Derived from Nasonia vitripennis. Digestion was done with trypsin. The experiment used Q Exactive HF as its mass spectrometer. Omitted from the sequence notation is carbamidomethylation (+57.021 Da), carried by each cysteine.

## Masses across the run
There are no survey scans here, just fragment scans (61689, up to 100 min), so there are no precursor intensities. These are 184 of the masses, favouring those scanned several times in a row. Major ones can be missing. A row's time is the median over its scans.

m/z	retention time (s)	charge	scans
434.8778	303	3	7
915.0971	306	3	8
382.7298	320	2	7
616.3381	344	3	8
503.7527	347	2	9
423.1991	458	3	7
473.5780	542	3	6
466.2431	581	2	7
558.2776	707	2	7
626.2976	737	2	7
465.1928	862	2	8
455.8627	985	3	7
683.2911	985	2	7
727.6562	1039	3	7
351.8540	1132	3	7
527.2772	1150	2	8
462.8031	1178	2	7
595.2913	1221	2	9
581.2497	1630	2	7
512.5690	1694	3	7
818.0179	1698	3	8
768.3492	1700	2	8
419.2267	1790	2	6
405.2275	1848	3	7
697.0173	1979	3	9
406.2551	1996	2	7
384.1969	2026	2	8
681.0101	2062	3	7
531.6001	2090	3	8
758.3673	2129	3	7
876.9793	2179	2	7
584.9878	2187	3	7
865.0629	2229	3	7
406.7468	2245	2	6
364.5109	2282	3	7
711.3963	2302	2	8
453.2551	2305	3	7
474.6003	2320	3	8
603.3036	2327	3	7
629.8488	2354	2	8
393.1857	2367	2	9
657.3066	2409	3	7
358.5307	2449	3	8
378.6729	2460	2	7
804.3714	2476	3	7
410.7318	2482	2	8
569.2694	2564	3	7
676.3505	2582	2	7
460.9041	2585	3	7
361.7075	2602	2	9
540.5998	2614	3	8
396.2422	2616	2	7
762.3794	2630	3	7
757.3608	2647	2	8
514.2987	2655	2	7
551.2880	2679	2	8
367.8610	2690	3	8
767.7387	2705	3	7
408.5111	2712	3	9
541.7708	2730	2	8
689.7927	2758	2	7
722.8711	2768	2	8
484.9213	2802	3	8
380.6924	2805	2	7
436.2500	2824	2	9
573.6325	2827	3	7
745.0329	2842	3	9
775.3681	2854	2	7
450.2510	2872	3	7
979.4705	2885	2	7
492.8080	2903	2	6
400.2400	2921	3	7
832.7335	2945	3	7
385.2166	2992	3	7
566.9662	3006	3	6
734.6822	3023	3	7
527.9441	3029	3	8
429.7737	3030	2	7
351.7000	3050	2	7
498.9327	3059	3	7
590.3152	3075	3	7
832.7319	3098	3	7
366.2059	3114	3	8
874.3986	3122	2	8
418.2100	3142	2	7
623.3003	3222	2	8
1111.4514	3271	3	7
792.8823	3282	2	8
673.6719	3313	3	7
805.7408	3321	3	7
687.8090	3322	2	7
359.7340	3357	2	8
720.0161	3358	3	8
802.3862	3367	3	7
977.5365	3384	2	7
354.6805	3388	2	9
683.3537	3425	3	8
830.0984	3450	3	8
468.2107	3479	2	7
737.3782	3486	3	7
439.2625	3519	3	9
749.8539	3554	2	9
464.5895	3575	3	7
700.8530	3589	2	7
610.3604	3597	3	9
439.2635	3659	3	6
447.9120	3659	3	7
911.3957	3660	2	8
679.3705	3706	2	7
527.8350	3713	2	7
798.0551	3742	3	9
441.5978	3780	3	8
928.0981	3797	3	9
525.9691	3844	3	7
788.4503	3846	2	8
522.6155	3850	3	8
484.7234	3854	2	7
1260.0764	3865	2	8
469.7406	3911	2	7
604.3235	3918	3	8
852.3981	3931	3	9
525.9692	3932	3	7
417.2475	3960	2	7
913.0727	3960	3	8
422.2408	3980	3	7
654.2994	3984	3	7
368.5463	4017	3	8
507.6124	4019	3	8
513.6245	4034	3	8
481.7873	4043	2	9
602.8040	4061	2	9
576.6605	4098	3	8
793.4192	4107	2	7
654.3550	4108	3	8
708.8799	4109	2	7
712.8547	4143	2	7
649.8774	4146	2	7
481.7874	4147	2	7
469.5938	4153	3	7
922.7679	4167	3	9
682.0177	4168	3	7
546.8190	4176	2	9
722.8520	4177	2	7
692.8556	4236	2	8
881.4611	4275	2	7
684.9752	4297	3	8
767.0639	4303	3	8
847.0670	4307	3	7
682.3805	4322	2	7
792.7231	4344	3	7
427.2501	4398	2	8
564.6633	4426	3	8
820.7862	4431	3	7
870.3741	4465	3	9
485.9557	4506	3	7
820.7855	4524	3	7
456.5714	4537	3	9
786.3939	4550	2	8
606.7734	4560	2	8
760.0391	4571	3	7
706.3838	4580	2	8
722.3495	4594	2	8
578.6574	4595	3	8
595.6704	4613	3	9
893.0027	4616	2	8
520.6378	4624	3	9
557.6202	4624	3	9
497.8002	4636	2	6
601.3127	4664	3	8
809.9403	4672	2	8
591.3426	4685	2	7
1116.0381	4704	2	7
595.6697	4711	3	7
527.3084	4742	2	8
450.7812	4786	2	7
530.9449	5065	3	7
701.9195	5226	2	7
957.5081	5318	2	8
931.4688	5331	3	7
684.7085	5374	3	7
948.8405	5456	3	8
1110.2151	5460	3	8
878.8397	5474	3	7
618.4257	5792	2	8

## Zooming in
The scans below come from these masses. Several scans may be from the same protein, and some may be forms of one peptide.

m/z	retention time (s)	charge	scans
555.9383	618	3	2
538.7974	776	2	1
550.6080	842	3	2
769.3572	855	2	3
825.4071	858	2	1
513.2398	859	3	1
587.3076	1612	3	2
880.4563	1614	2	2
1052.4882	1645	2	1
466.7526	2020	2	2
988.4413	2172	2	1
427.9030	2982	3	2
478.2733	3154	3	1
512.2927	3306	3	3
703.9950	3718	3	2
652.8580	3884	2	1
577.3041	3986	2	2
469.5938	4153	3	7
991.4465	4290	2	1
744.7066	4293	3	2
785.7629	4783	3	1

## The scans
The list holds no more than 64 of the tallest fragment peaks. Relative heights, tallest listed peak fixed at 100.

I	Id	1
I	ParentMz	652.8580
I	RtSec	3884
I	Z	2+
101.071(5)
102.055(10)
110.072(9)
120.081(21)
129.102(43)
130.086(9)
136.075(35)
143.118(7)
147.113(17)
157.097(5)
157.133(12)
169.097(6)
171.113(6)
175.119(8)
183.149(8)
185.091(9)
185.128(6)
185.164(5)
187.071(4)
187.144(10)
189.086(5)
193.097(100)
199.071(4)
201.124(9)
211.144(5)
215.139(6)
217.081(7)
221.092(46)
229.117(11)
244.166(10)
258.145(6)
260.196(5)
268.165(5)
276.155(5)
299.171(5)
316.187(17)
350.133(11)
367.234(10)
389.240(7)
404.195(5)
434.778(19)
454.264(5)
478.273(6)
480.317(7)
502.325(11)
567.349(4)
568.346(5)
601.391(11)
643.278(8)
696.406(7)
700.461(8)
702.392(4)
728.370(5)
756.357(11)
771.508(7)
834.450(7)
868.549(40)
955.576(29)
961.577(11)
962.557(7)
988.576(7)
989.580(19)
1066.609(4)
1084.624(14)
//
Top candidate: GYESPAVVILEK, 0.99
Assigned peaks:
- imm(E), 102.055
- y1-H2O, 129.102
- y1-NH3, 130.086
- imm(Y), 136.075
- internal AV-CO, 143.118
- y1, 147.113
- internal SP-CO, 157.097
- internal PA, 169.097
- internal AV, 171.113
- internal SP, 185.091
- internal ES-CO, 189.086
- a2, 193.097
- internal ES-H2O, 199.071
- internal ES, 217.081
- b2, 221.092
- y2-H2O, 258.145
- internal PAV, 268.165
- y2, 276.155
- b3, 350.133
- internal PAVV, 367.234
- y3, 389.240
- y8++, 434.778
- internal PAVVI, 480.317
- y4, 502.325
- y5, 601.391
- y6, 700.461
- y8, 868.549
- y9, 955.576
- y10-H2O, 1066.609
- y10, 1084.624

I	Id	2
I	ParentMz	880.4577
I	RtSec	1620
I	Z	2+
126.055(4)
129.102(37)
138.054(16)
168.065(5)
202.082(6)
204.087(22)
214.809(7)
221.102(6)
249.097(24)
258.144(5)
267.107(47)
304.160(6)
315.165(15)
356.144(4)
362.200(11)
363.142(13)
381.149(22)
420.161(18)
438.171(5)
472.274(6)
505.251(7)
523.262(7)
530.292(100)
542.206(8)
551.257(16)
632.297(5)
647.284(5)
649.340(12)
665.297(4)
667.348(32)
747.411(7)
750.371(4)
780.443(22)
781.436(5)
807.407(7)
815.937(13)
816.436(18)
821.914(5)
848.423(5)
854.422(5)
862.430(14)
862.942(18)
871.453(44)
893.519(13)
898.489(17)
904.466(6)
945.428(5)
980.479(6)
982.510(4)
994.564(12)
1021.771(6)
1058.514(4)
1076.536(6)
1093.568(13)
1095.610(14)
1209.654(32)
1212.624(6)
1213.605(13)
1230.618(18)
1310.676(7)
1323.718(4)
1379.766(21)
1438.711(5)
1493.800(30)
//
Top candidate: EHNGLNTTIIHPASQK, 0.99
Assigned peaks:
- y1-H2O, 129.102
- b2-H2O, 249.097
- y2-NH3, 258.144
- b2, 267.107
- y3, 362.200
- b3-H2O, 363.142
- b3, 381.149
- b4-H2O, 420.161
- b4, 438.171
- a5, 523.262
- y5, 530.292
- b5, 551.257
- b6-H2O, 647.284
- y6-H2O, 649.340
- b6, 665.297
- y6, 667.348
- y14++, 747.411
- y7, 780.443
- b15++, 807.407
- y15++, 815.937
- y15++ M+1, 816.436
- p-H2O++, 871.453
- y8, 893.519
- b9, 980.479
- y9, 994.564
- b10-NH3, 1076.536
- b10, 1093.568
- y10, 1095.610
- y11, 1209.654
- b11-H2O, 1212.624
- b11-NH3, 1213.605
- b11, 1230.618
- y13, 1379.766
- y14, 1493.800

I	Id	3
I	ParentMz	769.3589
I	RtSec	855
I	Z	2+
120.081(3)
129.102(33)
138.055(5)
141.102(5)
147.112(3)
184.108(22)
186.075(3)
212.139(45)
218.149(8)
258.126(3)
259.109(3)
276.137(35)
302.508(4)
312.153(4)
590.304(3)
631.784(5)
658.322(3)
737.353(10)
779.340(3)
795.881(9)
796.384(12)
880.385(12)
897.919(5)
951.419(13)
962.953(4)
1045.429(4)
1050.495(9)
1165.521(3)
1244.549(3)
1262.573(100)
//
Top candidate: M[Oxidation]KPDVATTEESDAK, 0.99
Assigned peaks:
- y1-H2O, 129.102
- y1, 147.112
- b2-CH4SO, 212.139
- y2, 218.149
- b2-H2O, 258.126
- b2-NH3, 259.109
- b2, 276.137
- internal PDV, 312.153
- y12++, 631.784
- b6, 658.322
- p-CH4SO++, 737.353
- y7, 779.340
- y8, 880.385
- y9, 951.419
- y10, 1050.495
- y11, 1165.521
- y12-H2O, 1244.549
- y12, 1262.573

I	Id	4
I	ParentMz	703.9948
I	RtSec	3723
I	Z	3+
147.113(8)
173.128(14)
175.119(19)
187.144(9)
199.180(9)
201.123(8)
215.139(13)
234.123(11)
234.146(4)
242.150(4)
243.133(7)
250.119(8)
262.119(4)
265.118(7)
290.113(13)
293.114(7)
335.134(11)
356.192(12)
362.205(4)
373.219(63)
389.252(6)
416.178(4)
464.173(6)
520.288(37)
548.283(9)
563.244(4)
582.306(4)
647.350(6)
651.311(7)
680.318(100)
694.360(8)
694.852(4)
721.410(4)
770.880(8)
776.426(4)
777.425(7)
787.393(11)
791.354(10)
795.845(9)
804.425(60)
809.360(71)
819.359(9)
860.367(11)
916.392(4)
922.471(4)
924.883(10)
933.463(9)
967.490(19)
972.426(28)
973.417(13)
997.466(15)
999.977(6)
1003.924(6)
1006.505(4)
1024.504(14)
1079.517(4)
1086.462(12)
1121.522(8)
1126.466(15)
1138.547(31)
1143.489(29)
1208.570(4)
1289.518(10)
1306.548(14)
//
Top candidate: KLFSNDVYGNYECFPTR, 0.99
Assigned peaks:
- y1, 175.119
- internal YE-CO, 265.118
- internal YE, 293.114
- internal YGN, 335.134
- y3-NH3, 356.192
- y3, 373.219
- b3, 389.252
- internal SNDV, 416.178
- internal FSND, 464.173
- y4, 520.288
- y9-H2O++, 563.244
- b11++, 651.311
- y5, 680.318
- a7, 776.426
- b7-NH3, 787.393
- y6-H2O, 791.354
- b13++, 795.845
- b7, 804.425
- y6, 809.360
- b14-H2O++, 860.367
- b8, 967.490
- y7, 972.426
- b9-H2O, 1006.505
- b9, 1024.504
- y8, 1086.462
- b10-NH3, 1121.522
- y9-NH3, 1126.466
- b10, 1138.547
- y9, 1143.489
- y10-NH3, 1289.518
- y10, 1306.548
Apparently also in the isolation window: SIEM[Oxidation]DGLVWGASK [z=2] - y1 147.113, b2 201.123, y2 234.146, y4 362.205, y5 548.283, y6 647.350, y10 1079.517

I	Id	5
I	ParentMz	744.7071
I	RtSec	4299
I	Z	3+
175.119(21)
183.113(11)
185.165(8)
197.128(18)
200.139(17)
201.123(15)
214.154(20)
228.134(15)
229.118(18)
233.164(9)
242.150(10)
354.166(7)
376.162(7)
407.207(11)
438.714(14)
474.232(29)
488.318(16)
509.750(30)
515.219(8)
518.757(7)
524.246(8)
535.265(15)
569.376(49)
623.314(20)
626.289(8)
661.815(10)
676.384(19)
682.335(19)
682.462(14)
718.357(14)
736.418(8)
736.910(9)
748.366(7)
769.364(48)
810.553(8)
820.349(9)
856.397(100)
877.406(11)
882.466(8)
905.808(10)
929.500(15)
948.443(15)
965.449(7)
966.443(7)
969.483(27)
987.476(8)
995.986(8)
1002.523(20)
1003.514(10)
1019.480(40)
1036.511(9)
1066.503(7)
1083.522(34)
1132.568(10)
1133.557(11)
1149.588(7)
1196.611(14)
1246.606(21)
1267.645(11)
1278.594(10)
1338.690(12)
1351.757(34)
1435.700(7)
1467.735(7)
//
Top candidate: QLEASVHEAALNLSSFQMTR, 0.99
Assigned peaks:
- y1, 175.119
- internal LS-H2O, 183.113
- internal LN-CO, 200.139
- internal LS, 201.123
- a2, 214.154
- internal LN, 228.134
- b2, 242.150
- b3-NH3, 354.166
- y3, 407.207
- b8-H2O++, 438.714
- b9-H2O++, 474.232
- b10-H2O++, 509.750
- b10++, 518.757
- y4, 535.265
- b12-H2O++, 623.314
- y5, 682.335
- b7-NH3, 748.366
- y6, 769.364
- y7, 856.397
- b8-NH3, 877.406
- b9-NH3, 948.443
- y8, 969.483
- y18-NH3++, 987.476
- y18++, 995.986
- b10-NH3, 1019.480
- b10, 1036.511
- y9-NH3, 1066.503
- y9, 1083.522
- b11-NH3, 1132.568
- b11, 1149.588
- y10, 1196.611
- b12-NH3, 1246.606
- y11, 1267.645
- y12, 1338.690
- y13, 1467.735

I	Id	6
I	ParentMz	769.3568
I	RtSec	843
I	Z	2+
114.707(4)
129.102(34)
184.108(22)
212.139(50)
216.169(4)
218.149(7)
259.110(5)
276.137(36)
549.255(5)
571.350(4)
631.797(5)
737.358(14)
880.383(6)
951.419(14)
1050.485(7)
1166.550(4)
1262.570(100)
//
Same precursor as scan 3 and at about the same time. Shared peaks include scan 3's b2, y2, y8, y9, y10, y12 and y12++.
Top candidate: M[Oxidation]KPDVATTEESDAK, 0.90
Assigned peaks:
- y1-H2O, 129.102
- b2-CH4SO, 212.139
- y2, 218.149
- b2-NH3, 259.110
- b2, 276.137
- y5, 549.255
- y12++, 631.797
- p-CH4SO++, 737.358
- y8, 880.383
- y9, 951.419
- y10, 1050.485
- y12, 1262.570

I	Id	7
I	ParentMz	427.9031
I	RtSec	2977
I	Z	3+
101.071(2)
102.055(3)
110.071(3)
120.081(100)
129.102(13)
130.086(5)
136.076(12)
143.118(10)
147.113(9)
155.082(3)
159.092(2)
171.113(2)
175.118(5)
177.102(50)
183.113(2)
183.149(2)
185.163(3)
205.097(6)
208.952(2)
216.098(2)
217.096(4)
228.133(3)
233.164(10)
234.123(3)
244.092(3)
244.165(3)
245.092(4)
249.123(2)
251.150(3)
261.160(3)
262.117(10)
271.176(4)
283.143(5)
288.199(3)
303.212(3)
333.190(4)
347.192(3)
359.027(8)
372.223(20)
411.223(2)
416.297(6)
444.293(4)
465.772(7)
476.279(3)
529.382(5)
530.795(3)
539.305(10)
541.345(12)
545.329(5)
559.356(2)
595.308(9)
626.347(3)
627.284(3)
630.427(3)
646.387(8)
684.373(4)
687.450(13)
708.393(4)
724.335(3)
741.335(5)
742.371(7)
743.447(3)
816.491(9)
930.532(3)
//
Top candidate: GFFNEGTIIRK, 0.99
Assigned peaks:
- imm(E), 102.055
- imm(F), 120.081
- y1-H2O, 129.102
- y1-NH3, 130.086
- y1, 147.113
- a2, 177.102
- b2, 205.097
- internal NE-CO, 216.098
- internal FN-CO, 234.123
- internal NE, 244.092
- internal FN, 262.117
- y2, 303.212
- y3, 416.297
- y8++, 465.772
- y4, 529.382
- y9-NH3++, 530.795
- y9++, 539.305
- y5, 630.427
- y6, 687.450
- y7, 816.491
- y8, 930.532

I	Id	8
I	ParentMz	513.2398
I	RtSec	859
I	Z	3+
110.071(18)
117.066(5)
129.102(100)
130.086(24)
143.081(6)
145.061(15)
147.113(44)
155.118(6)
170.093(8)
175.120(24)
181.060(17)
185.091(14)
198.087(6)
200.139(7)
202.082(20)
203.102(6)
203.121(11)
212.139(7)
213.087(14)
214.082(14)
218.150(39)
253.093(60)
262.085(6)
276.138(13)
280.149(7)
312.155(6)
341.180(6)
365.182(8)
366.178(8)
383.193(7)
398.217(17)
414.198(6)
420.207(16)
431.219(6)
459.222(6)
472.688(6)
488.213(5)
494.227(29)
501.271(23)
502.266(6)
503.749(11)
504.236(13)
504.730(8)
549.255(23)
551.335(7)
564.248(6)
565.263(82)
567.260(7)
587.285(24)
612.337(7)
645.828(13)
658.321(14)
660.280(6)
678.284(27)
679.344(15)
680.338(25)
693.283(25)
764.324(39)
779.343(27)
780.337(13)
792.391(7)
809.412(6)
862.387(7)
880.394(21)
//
Same neutral mass as scan 6, at another charge and at about the same time. Recurring here: that scan's b2, y2, y5 and y8.
Top candidate: M[Oxidation]KPDVATTEESDAK, 0.99
Assigned peaks:
- y1-H2O, 129.102
- y1-NH3, 130.086
- y1, 147.113
- y2-H2O, 200.139
- b2-CH4SO, 212.139
- y2, 218.150
- b2, 276.138
- internal PDV, 312.155
- internal KPD, 341.180
- internal PDVA, 383.193
- y4, 420.207
- b4, 488.213
- y5, 549.255
- b5, 587.285
- b6, 658.321
- y6-H2O, 660.280
- y6, 678.284
- y7, 779.343
- y8-H2O, 862.387
- y8, 880.394

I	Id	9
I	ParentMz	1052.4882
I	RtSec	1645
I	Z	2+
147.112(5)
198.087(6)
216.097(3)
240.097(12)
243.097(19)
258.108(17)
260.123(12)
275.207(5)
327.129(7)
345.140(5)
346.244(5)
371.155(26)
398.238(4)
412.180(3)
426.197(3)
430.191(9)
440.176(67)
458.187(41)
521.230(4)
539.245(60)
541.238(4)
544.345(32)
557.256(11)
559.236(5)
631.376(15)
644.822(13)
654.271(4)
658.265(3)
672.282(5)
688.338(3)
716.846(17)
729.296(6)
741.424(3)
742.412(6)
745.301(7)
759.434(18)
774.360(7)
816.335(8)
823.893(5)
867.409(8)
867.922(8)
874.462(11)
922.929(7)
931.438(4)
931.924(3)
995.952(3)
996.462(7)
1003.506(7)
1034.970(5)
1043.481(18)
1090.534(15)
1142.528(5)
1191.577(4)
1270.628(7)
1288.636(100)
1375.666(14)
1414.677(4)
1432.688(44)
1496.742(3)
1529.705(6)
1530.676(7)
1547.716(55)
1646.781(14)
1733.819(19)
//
Top candidate: [Acetyl]-AEQSVDGSPTSEDQSPTAKK, 0.99
Assigned peaks:
- y1, 147.112
- internal QS-H2O, 198.087
- internal QS, 216.097
- internal EQ-H2O, 240.097
- b2, 243.097
- internal EQ, 258.108
- y2, 275.207
- internal EQS-H2O, 327.129
- internal EQS, 345.140
- y3, 346.244
- b3, 371.155
- internal PTAK, 398.238
- a4, 430.191
- b4-H2O, 440.176
- b4, 458.187
- b5-H2O, 539.245
- y5, 544.345
- b5, 557.256
- y6, 631.376
- y12++, 644.822
- b6-H2O, 654.271
- internal PTSEDQ, 658.265
- b6, 672.282
- y13++, 688.338
- y14++, 716.846
- b7, 729.296
- y7-H2O, 741.424
- y7-NH3, 742.412
- y7, 759.434
- y15++, 774.360
- b8, 816.335
- y16++, 823.893
- y17++, 867.409
- y8, 874.462
- y18-NH3++, 922.929
- y18++, 931.438
- y19++, 995.952
- y19++ M+1, 996.462
- y9, 1003.506
- p-H2O++, 1043.481
- y10, 1090.534
- y11, 1191.577
- y12-H2O, 1270.628
- y12, 1288.636
- y13, 1375.666
- y14-H2O, 1414.677
- y14, 1432.688
- y15-H2O, 1529.705
- y15-NH3, 1530.676
- y15, 1547.716
- y16, 1646.781
- y17, 1733.819

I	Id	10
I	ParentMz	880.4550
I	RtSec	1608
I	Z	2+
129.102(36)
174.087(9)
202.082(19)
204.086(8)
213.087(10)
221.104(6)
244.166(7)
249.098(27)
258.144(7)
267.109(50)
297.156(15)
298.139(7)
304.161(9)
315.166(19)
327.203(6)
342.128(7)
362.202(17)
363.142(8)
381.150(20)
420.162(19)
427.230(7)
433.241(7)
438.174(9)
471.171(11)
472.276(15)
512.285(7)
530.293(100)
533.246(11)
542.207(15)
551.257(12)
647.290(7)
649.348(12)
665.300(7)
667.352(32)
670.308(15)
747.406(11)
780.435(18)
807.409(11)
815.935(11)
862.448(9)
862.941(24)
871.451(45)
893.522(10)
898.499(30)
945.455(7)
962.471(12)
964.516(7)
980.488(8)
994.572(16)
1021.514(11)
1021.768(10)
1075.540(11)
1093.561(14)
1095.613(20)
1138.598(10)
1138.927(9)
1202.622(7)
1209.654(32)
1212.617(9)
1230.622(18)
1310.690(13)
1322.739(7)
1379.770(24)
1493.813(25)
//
Same precursor as scan 2 and at about the same time. Shared peaks include scan 2's y8, y9, y10, y11, y13, y14, y14++ and y15++.
Top candidate: EHNGLNTTIIHPASQK, 0.99
Assigned peaks:
- y1-H2O, 129.102
- b2-H2O, 249.098
- y2-NH3, 258.144
- b2, 267.109
- y3, 362.202
- b3-H2O, 363.142
- b3, 381.150
- b4-H2O, 420.162
- y4, 433.241
- b4, 438.174
- y5-H2O, 512.285
- y5, 530.293
- b5-H2O, 533.246
- b5, 551.257
- b6-H2O, 647.290
- y6-H2O, 649.348
- b6, 665.300
- y6, 667.352
- y14++, 747.406
- y7, 780.435
- b15++, 807.409
- y15++, 815.935
- p-H2O++, 871.451
- y8, 893.522
- b9-H2O, 962.471
- b9, 980.488
- y9, 994.572
- b10-H2O, 1075.540
- b10, 1093.561
- y10, 1095.613
- a11, 1202.622
- y11, 1209.654
- b11-H2O, 1212.617
- b11, 1230.622
- y12, 1322.739
- y13, 1379.770
- y14, 1493.813

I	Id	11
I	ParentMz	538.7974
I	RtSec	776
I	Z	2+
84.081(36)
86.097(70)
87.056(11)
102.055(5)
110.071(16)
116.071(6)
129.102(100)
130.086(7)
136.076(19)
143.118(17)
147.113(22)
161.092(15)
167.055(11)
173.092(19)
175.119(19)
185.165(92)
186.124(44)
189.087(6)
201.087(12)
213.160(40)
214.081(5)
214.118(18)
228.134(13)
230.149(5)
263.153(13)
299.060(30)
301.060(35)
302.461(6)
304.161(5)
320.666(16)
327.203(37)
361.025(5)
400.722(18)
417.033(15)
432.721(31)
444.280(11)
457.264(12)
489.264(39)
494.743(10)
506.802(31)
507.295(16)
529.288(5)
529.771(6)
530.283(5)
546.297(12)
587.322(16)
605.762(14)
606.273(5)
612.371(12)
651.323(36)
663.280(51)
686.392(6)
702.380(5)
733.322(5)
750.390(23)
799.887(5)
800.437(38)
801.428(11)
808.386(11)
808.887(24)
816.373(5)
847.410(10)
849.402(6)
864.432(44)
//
Top candidate: VLNVNSM[Oxidation]RK, 0.99
Assigned peaks:
- imm(K-NH3), 84.081
- imm(L/I), 86.097
- imm(N), 87.056
- y1-H2O, 129.102
- y1-NH3, 130.086
- y1, 147.113
- a2, 185.165
- b2, 213.160
- b3, 327.203
- y7-CH4SO++, 400.722
- y7++, 432.721
- y8-CH4SO++, 457.264
- y8++, 489.264
- p-CH4SO++, 506.802
- p-NH3++, 530.283
- y5-CH4SO, 587.322
- y5, 651.323
- y6-CH4SO, 686.392
- y6, 750.390
- y7-CH4SO, 800.437
- y7-NH3, 847.410
- y7, 864.432

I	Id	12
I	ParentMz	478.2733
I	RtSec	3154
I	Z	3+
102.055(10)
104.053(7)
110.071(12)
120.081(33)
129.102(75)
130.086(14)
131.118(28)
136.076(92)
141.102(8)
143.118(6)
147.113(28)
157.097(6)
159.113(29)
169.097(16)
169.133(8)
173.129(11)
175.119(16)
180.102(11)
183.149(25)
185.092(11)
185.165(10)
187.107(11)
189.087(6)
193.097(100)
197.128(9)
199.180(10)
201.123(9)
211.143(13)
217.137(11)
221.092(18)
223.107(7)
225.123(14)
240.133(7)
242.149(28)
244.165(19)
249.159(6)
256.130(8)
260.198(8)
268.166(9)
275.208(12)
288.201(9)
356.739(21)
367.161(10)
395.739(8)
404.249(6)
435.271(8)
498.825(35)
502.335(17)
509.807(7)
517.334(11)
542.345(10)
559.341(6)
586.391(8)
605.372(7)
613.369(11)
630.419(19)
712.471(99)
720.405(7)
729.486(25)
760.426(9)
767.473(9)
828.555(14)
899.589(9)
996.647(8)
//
Relative to scan 1, this peptide measures about 128.10 Da heavier. The peaks in common include scan 1's b2 and y1. Shifted by that mass: that scan's y2 to 404.249 (y3 here), y3 to 517.334 (y4 here), y4 to 630.419 (y5 here), y5 to 729.486 (y6 here), y6 to 828.555 (y7 here).
Top candidate: GYESPAVVILEKK, 0.99
Assigned peaks:
- imm(E), 102.055
- y1-H2O, 129.102
- y1-NH3, 130.086
- imm(Y), 136.076
- internal PA-CO, 141.102
- y1, 147.113
- internal SP-CO, 157.097
- internal PA, 169.097
- internal SP, 185.092
- a2, 193.097
- b2, 221.092
- internal SPA, 256.130
- internal PAV, 268.166
- y2, 275.208
- y6-NH3++, 356.739
- y3, 404.249
- y9++, 498.825
- y4, 517.334
- y10++, 542.345
- y5, 630.419
- y6, 729.486
- y7, 828.555
- y8, 899.589
- y9, 996.647

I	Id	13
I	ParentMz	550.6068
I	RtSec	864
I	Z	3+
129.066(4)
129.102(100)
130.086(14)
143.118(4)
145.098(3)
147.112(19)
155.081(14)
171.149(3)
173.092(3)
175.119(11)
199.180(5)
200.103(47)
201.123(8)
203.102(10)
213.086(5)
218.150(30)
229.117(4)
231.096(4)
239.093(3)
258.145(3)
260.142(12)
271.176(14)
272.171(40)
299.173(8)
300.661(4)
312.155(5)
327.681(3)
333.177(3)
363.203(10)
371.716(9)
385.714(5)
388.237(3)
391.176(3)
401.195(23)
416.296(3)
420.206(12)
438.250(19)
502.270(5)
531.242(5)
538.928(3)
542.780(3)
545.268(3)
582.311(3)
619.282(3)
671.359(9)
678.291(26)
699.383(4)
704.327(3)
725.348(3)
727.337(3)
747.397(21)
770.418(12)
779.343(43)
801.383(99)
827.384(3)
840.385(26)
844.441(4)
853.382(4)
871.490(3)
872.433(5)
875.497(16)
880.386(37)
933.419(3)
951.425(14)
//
Against scan 3, the neutral mass is about 112.10 Da heavier. Shared peaks include scan 3's y1, y2, y7, y8 and y9. Shifted by that mass: that scan's b2 to 388.237 (b3 here), b6 to 770.418 (b7 here).
Top candidate: KMKPDVATTEESDAK, 0.99
Assigned peaks:
- y1-H2O, 129.102
- y1-NH3, 130.086
- y1, 147.112
- y2-NH3, 201.123
- y2, 218.150
- b2, 260.142
- b5++, 300.661
- internal PDV, 312.155
- y3, 333.177
- b7++, 385.714
- b3, 388.237
- y4, 420.206
- y5-H2O, 531.242
- y6, 678.291
- b6, 699.383
- b7, 770.418
- y7, 779.343
- y8, 880.386
- y9-H2O, 933.419
- y9, 951.425
Apparently also in the isolation window: GAAVPSDQQAR [z=2] - b2 129.066, y1 175.119, b3 200.103, b4 299.173, y4 502.270, y6 704.327, y7 801.383

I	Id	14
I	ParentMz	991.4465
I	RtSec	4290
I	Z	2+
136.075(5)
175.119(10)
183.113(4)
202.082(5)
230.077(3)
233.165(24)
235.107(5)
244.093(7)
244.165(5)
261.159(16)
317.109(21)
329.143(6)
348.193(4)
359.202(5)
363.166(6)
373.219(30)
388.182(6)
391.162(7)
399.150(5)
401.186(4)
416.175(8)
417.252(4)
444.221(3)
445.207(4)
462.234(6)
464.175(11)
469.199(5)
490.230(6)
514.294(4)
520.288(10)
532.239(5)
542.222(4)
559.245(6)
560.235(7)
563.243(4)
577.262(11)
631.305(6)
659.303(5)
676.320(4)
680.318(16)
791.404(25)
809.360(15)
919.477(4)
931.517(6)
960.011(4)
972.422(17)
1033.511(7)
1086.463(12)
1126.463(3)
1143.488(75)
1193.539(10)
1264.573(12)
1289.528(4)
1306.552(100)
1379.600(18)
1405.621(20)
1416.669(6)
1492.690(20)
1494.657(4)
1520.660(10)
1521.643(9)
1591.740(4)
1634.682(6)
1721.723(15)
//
Compared with scan 4, this peptide measures about 128.08 Da lighter. Recurring here: scan 4's y3, y4, y5, y6, y7, y8, y9 and y10.
Top candidate: LFSNDVYGNYECFPTR, 0.90
Assigned peaks:
- imm(Y), 136.075
- y1, 175.119
- internal SN, 202.082
- internal ND, 230.077
- a2, 233.165
- internal FS, 235.107
- b2, 261.159
- internal SND, 317.109
- internal NDV, 329.143
- b3, 348.193
- y3, 373.219
- internal SNDV, 416.175
- b4-H2O, 444.221
- b4-NH3, 445.207
- b4, 462.234
- internal FSND, 464.175
- y4, 520.288
- b5-H2O, 559.245
- b5-NH3, 560.235
- y9-H2O++, 563.243
- b5, 577.262
- b6-NH3, 659.303
- y5, 680.318
- y6, 809.360
- y7, 972.422
- y8, 1086.463
- y9-NH3, 1126.463
- y9, 1143.488
- y10-NH3, 1289.528
- y10, 1306.552
- y11, 1405.621
- y12, 1520.660
- y13, 1634.682
- y14, 1721.723

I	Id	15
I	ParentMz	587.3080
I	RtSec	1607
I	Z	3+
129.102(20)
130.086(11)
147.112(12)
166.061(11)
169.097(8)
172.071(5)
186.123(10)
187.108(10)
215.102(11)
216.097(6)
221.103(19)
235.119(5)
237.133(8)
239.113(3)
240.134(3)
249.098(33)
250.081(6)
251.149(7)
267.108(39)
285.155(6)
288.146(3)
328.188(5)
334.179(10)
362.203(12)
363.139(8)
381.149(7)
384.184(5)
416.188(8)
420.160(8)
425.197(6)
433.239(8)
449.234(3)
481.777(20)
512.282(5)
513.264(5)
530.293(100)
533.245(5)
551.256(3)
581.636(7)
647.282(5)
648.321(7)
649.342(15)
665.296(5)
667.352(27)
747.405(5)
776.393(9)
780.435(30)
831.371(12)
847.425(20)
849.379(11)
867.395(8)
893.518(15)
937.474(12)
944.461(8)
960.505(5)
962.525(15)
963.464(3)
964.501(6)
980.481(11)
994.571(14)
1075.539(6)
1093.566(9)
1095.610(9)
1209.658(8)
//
Same neutral mass as scan 2, at another charge and at about the same time. Shared peaks include that scan's y5, y6, y7, y8, y9, y10, y11 and y14++.
Top candidate: EHNGLNTTIIHPASQK, 0.99
Assigned peaks:
- y1-H2O, 129.102
- y1-NH3, 130.086
- y1, 147.112
- internal PA, 169.097
- internal NG, 172.071
- internal NT, 216.097
- internal HP, 235.119
- a2, 239.113
- b2-H2O, 249.098
- internal IH, 251.149
- b2, 267.108
- internal NGL, 285.155
- y6++, 334.179
- y3, 362.203
- b3-H2O, 363.139
- b3, 381.149
- b4-H2O, 420.160
- b8-H2O++, 425.197
- y4, 433.239
- y5-H2O, 512.282
- y5-NH3, 513.264
- y5, 530.293
- b5-H2O, 533.245
- b5, 551.256
- p-NH3+++, 581.636
- b6-H2O, 647.282
- y6-H2O, 649.342
- b6, 665.296
- y6, 667.352
- y14++, 747.405
- y7, 780.435
- b8-H2O, 849.379
- b8, 867.395
- y8, 893.518
- b9, 980.481
- y9, 994.571
- b10, 1093.566
- y10, 1095.610
- y11, 1209.658

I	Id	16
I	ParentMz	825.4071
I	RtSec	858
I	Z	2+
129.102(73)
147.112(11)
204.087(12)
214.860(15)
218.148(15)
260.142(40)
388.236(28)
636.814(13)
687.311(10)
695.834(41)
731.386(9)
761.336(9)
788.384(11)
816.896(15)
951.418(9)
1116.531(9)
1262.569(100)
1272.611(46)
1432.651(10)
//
The same neutral mass as scan 13, in a different charge state and at about the same time. Shared peaks include that scan's b2, b3, y1, y2 and y9.
Top candidate: KMKPDVATTEESDAK, 0.90
Assigned peaks:
- y1-H2O, 129.102
- y1, 147.112
- y2, 218.148
- b2, 260.142
- b3, 388.236
- y13-NH3++, 687.311
- y13++, 695.834
- y7-H2O, 761.336
- p-NH3++, 816.896
- y9, 951.418
- y12, 1262.569
- b13, 1432.651

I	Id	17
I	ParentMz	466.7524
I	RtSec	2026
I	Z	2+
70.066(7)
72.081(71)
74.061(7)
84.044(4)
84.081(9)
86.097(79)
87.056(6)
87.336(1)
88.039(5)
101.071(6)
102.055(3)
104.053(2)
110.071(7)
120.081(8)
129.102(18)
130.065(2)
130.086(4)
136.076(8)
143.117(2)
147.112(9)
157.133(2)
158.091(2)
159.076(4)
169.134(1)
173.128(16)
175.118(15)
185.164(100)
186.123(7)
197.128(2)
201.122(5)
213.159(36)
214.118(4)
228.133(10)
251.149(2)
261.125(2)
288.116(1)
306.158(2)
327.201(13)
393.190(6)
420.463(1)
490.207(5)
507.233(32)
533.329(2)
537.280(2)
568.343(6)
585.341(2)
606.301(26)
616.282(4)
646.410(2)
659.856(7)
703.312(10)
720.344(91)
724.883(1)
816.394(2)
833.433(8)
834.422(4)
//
Compared with scan 11, this peptide measures about 144.09 Da lighter. Recurring here: that scan's b2 and b3. Shifted by that mass: that scan's y5 to 507.233 (y4 here), y6 to 606.301 (y5 here), y7 to 720.344 (y6 here).
Top candidate: VLNVNSMR, 0.99
Assigned peaks:
- imm(V), 72.081
- imm(L/I), 86.097
- imm(N), 87.056
- imm(M), 104.053
- y1-NH3, 158.091
- y1, 175.118
- a2, 185.164
- internal NV-CO, 186.123
- b2, 213.159
- internal NV, 214.118
- internal LN, 228.133
- y2, 306.158
- b3, 327.201
- y3, 393.190
- y4-NH3, 490.207
- y4, 507.233
- y5, 606.301
- y6-NH3, 703.312
- y6, 720.344
- y7-NH3, 816.394
- y7, 833.433

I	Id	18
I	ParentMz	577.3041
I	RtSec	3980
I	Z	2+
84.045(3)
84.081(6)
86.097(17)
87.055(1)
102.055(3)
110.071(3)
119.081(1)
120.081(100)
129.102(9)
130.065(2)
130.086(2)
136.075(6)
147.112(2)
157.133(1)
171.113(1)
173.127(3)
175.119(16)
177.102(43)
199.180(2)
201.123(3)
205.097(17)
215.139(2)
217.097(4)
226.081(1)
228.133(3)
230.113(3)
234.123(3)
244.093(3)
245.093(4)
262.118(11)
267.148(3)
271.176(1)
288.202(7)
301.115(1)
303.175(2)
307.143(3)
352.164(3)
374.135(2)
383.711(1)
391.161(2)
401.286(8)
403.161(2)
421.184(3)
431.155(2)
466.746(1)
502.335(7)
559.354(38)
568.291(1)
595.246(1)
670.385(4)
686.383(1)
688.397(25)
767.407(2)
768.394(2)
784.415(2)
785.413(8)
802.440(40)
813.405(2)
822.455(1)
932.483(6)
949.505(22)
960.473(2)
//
Relative to scan 7, the neutral mass is about 128.09 Da lighter. Recurring here: scan 7's b2. Shifted by that mass: that scan's y2 to 175.119 (y1 here), y3 to 288.202 (y2 here), y4 to 401.286 (y3 here), y5 to 502.335 (y4 here), y6 to 559.354 (y5 here).
Top candidate: GFFNEGTIIR, 0.99
Assigned peaks:
- imm(E-H2O), 84.045
- imm(L/I), 86.097
- imm(N), 87.055
- imm(E), 102.055
- imm(F), 120.081
- y1, 175.119
- a2, 177.102
- b2, 205.097
- internal TI, 215.139
- internal NE-H2O, 226.081
- internal FN-CO, 234.123
- internal NE, 244.093
- internal FN, 262.118
- y2-NH3, 271.176
- y2, 288.202
- internal NEG, 301.115
- b3, 352.164
- internal FNE, 391.161
- y3, 401.286
- y8-NH3++, 466.746
- y4, 502.335
- y5, 559.354
- p-H2O++, 568.291
- b5, 595.246
- y6-H2O, 670.385
- y6, 688.397
- y7-NH3, 785.413
- y7, 802.440
- y8-NH3, 932.483
- y8, 949.505

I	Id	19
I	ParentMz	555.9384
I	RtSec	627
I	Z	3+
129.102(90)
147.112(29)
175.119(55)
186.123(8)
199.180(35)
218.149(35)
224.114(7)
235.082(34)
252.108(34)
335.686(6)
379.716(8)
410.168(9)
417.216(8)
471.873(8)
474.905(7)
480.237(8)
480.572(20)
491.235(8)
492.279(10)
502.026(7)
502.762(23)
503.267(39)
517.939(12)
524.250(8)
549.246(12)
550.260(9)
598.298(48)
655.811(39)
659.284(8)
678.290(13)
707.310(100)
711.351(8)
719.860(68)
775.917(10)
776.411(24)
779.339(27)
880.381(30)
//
Against scan 13, this peptide measures about 15.99 Da heavier. Recurring here: that scan's y1, y2, y6, y7 and y8.
Top candidate: KM[Oxidation]KPDVATTEESDAK, 0.90
Assigned peaks:
- y1-H2O, 129.102
- y1, 147.112
- y2, 218.149
- y5, 549.246
- p-NH3+++, 550.260
- b5-H2O, 598.298
- y6, 678.290
- y7, 779.339
- y8, 880.381

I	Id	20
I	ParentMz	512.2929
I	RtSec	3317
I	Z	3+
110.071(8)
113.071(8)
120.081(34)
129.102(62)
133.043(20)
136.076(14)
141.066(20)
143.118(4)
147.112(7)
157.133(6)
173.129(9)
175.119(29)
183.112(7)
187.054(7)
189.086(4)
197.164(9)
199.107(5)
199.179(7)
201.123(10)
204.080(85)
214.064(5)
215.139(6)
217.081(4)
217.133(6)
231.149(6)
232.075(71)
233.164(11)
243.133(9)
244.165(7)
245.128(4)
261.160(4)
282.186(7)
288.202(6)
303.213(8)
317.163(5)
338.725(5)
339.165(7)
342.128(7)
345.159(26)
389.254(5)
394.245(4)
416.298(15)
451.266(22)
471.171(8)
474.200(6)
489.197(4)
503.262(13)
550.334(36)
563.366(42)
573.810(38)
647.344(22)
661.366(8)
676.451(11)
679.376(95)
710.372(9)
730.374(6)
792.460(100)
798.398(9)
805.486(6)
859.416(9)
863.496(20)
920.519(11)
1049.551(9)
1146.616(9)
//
Top candidate: KIFPEDEIFLKR, 0.99
Assigned peaks:
- imm(F), 120.081
- y1, 175.119
- y4++, 282.186
- y2, 303.213
- y5++, 338.725
- internal PED, 342.128
- b3, 389.254
- y6-H2O++, 394.245
- y3, 416.298
- internal PEDE, 471.171
- internal FPED, 489.197
- y4, 563.366
- y9++, 573.810
- y10++, 647.344
- y5, 676.451
- b6, 730.374
- y6, 805.486
- b7, 859.416
- y7, 920.519
- y8, 1049.551
- y9, 1146.616
Apparently also in the isolation window: CAIEVYLR [z=2] - b2 232.075, y2 288.202, b3 345.159, y3 451.266, b4 474.200, y4 550.334, y5 679.376, y6 792.460, y7 863.496

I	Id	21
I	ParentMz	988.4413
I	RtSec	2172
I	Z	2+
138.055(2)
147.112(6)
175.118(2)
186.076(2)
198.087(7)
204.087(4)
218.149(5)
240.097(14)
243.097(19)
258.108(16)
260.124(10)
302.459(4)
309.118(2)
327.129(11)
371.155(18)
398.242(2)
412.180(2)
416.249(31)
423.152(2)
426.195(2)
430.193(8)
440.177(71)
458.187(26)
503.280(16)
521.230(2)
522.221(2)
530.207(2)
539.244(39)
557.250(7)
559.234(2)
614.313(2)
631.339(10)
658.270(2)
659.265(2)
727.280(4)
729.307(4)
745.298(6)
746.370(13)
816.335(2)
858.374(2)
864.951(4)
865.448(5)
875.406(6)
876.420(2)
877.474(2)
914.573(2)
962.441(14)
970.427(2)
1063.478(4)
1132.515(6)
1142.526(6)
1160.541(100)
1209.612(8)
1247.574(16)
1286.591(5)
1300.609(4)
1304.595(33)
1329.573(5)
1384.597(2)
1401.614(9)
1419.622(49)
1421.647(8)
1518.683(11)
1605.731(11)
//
Relative to scan 9, the neutral mass is about 128.09 Da lighter. Recurring here: that scan's b2, b3, b4, b5, b7, b8 and y1. Shifted by that mass: scan 9's y3 to 218.149 (y2 here), y5 to 416.249 (y4 here), y6 to 503.280 (y5 here), y7 to 631.339 (y6 here), y8 to 746.370 (y7 here).
Top candidate: [Acetyl]-AEQSVDGSPTSEDQSPTAK, 0.99
Assigned peaks:
- y1, 147.112
- y2, 218.149
- internal EQ-H2O, 240.097
- b2, 243.097
- internal EQ, 258.108
- b3, 371.155
- y4-H2O, 398.242
- y4, 416.249
- a4, 430.193
- b4-H2O, 440.177
- b4, 458.187
- y5, 503.280
- internal PTSED, 530.207
- b5-H2O, 539.244
- b5, 557.250
- y6-NH3, 614.313
- y6, 631.339
- internal PTSEDQ, 658.270
- b7, 729.307
- y7, 746.370
- b8, 816.335
- y8-NH3, 858.374
- y8, 875.406
- y9, 962.441
- y11-H2O, 1142.526
- y11, 1160.541
- y12, 1247.574
- y13-H2O, 1286.591
- y13, 1304.595
- y14-H2O, 1401.614
- y14, 1419.622
- y15, 1518.683
- y16, 1605.731

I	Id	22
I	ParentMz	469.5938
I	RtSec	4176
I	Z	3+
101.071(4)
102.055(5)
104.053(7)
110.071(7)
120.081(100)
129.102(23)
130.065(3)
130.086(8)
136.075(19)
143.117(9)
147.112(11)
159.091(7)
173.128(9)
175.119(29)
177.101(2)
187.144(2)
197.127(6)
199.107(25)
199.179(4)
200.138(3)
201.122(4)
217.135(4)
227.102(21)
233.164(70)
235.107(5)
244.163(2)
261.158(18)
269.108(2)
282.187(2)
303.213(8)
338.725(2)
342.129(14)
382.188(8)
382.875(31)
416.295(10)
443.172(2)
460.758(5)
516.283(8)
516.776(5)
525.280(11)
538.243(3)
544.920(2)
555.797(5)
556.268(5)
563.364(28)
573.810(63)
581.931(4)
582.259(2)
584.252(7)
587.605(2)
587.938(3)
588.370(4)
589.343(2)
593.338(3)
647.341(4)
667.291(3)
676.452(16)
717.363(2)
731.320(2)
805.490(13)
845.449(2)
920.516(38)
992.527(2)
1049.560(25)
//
Compared with scan 20, the neutral mass is about 128.10 Da lighter. Recurring here: that scan's y4++, y5, y5++, y6, y7, y8, y9++ and y10++. Shifted by that mass: scan 20's b3 to 261.158 (b2 here), b7 to 731.320 (b6 here).
Top candidate: IFPEDEIFLKR, 0.99
Assigned peaks:
- imm(E), 102.055
- imm(F), 120.081
- y1, 175.119
- internal PE-CO, 199.107
- y3-NH3++, 200.138
- internal PE, 227.102
- a2, 233.164
- b2, 261.158
- y4++, 282.187
- y2, 303.213
- y5++, 338.725
- internal PED, 342.129
- y9+++, 382.875
- y3, 416.295
- y7++, 460.758
- y8-H2O++, 516.283
- y8-NH3++, 516.776
- y8++, 525.280
- y4, 563.364
- y9++, 573.810
- internal PEDEI, 584.252
- y10++, 647.341
- y5, 676.452
- b6, 731.320
- y6, 805.490
- y7, 920.516
- y8, 1049.560

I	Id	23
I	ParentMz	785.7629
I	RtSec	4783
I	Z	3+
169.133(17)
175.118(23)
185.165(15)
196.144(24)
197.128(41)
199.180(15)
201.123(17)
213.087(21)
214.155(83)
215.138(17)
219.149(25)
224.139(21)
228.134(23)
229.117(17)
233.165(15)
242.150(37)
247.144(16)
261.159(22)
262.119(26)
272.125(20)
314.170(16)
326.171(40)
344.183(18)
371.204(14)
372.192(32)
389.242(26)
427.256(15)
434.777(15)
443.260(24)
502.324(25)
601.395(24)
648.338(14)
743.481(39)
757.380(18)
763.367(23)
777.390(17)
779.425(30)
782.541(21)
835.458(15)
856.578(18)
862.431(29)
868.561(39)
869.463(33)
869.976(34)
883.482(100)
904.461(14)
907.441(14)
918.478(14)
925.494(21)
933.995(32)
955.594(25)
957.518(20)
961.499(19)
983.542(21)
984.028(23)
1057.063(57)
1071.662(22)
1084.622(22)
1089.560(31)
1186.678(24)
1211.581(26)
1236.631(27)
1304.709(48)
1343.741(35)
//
Top candidate: QIFVEGTFKGYESPAVVILEK via the M+1 peak, 0.99
Assigned peaks:
- internal VE-CO, 201.123
- a2, 214.155
- internal FV-CO, 219.149
- b2-H2O, 224.139
- internal VE, 229.117
- internal IF-CO, 233.165
- b2, 242.150
- internal FV, 247.144
- internal IF, 261.159
- b3-H2O, 371.204
- b3-NH3, 372.192
- y3, 389.242
- y8++, 434.777
- y4, 502.324
- y5, 601.395
- b7-H2O, 757.380
- p-H2O+++, 779.425
- y8, 868.561
- y16++, 869.463
- b8-H2O, 904.461
- b17-NH3++, 918.478
- y17-NH3++, 925.494
- y17++, 933.995
- y9, 955.594
- y18++, 983.542
- y19++, 1057.063
- y10, 1084.622
- b10-H2O, 1089.560
- y12, 1304.709

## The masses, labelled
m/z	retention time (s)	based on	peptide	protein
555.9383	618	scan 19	KM[Oxidation]KPDVATTEESDAK	m7GpppX diphosphatase (A0A7M7GFC5)
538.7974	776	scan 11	VLNVNSM[Oxidation]RK	m7GpppX diphosphatase (A0A7M7GFC5)
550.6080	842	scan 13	KMKPDVATTEESDAK	m7GpppX diphosphatase (A0A7M7GFC5)
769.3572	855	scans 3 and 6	M[Oxidation]KPDVATTEESDAK	m7GpppX diphosphatase (A0A7M7GFC5)
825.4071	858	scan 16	KMKPDVATTEESDAK	m7GpppX diphosphatase (A0A7M7GFC5)
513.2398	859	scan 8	M[Oxidation]KPDVATTEESDAK	m7GpppX diphosphatase (A0A7M7GFC5)
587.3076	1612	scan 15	EHNGLNTTIIHPASQK	m7GpppX diphosphatase (A0A7M7GFC5)
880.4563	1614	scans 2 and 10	EHNGLNTTIIHPASQK	m7GpppX diphosphatase (A0A7M7GFC5)
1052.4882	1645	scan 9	[Acetyl]-AEQSVDGSPTSEDQSPTAKK	m7GpppX diphosphatase (A0A7M7GFC5)
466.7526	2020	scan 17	VLNVNSMR	m7GpppX diphosphatase (A0A7M7GFC5)
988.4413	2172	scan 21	[Acetyl]-AEQSVDGSPTSEDQSPTAK	m7GpppX diphosphatase (A0A7M7GFC5)
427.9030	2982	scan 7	GFFNEGTIIRK	m7GpppX diphosphatase (A0A7M7GFC5)
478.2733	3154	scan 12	GYESPAVVILEKK	m7GpppX diphosphatase (A0A7M7GFC5)
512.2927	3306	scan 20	KIFPEDEIFLKR	m7GpppX diphosphatase (A0A7M7GFC5)
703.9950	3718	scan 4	KLFSNDVYGNYECFPTR	m7GpppX diphosphatase (A0A7M7GFC5)
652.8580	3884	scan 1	GYESPAVVILEK	m7GpppX diphosphatase (A0A7M7GFC5)
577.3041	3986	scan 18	GFFNEGTIIR	m7GpppX diphosphatase (A0A7M7GFC5)
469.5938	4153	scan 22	IFPEDEIFLKR	m7GpppX diphosphatase (A0A7M7GFC5)
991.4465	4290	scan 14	LFSNDVYGNYECFPTR	m7GpppX diphosphatase (A0A7M7GFC5)
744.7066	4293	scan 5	QLEASVHEAALNLSSFQMTR	m7GpppX diphosphatase (A0A7M7GFC5)
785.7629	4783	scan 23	QIFVEGTFKGYESPAVVILEK via the M+1 peak	m7GpppX diphosphatase (A0A7M7GFC5)

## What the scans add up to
- Scans 1, 2, 3, 4, 5, 6, 7, 8, 9, 10, 11, 12, 13, 14, 15, 16, 17, 18, 19, 20, 21, 22 and 23: 17 peptides of m7GpppX diphosphatase (100121865, A0A7M7GFC5). These scans cover residues 2-140 of its 346 residues.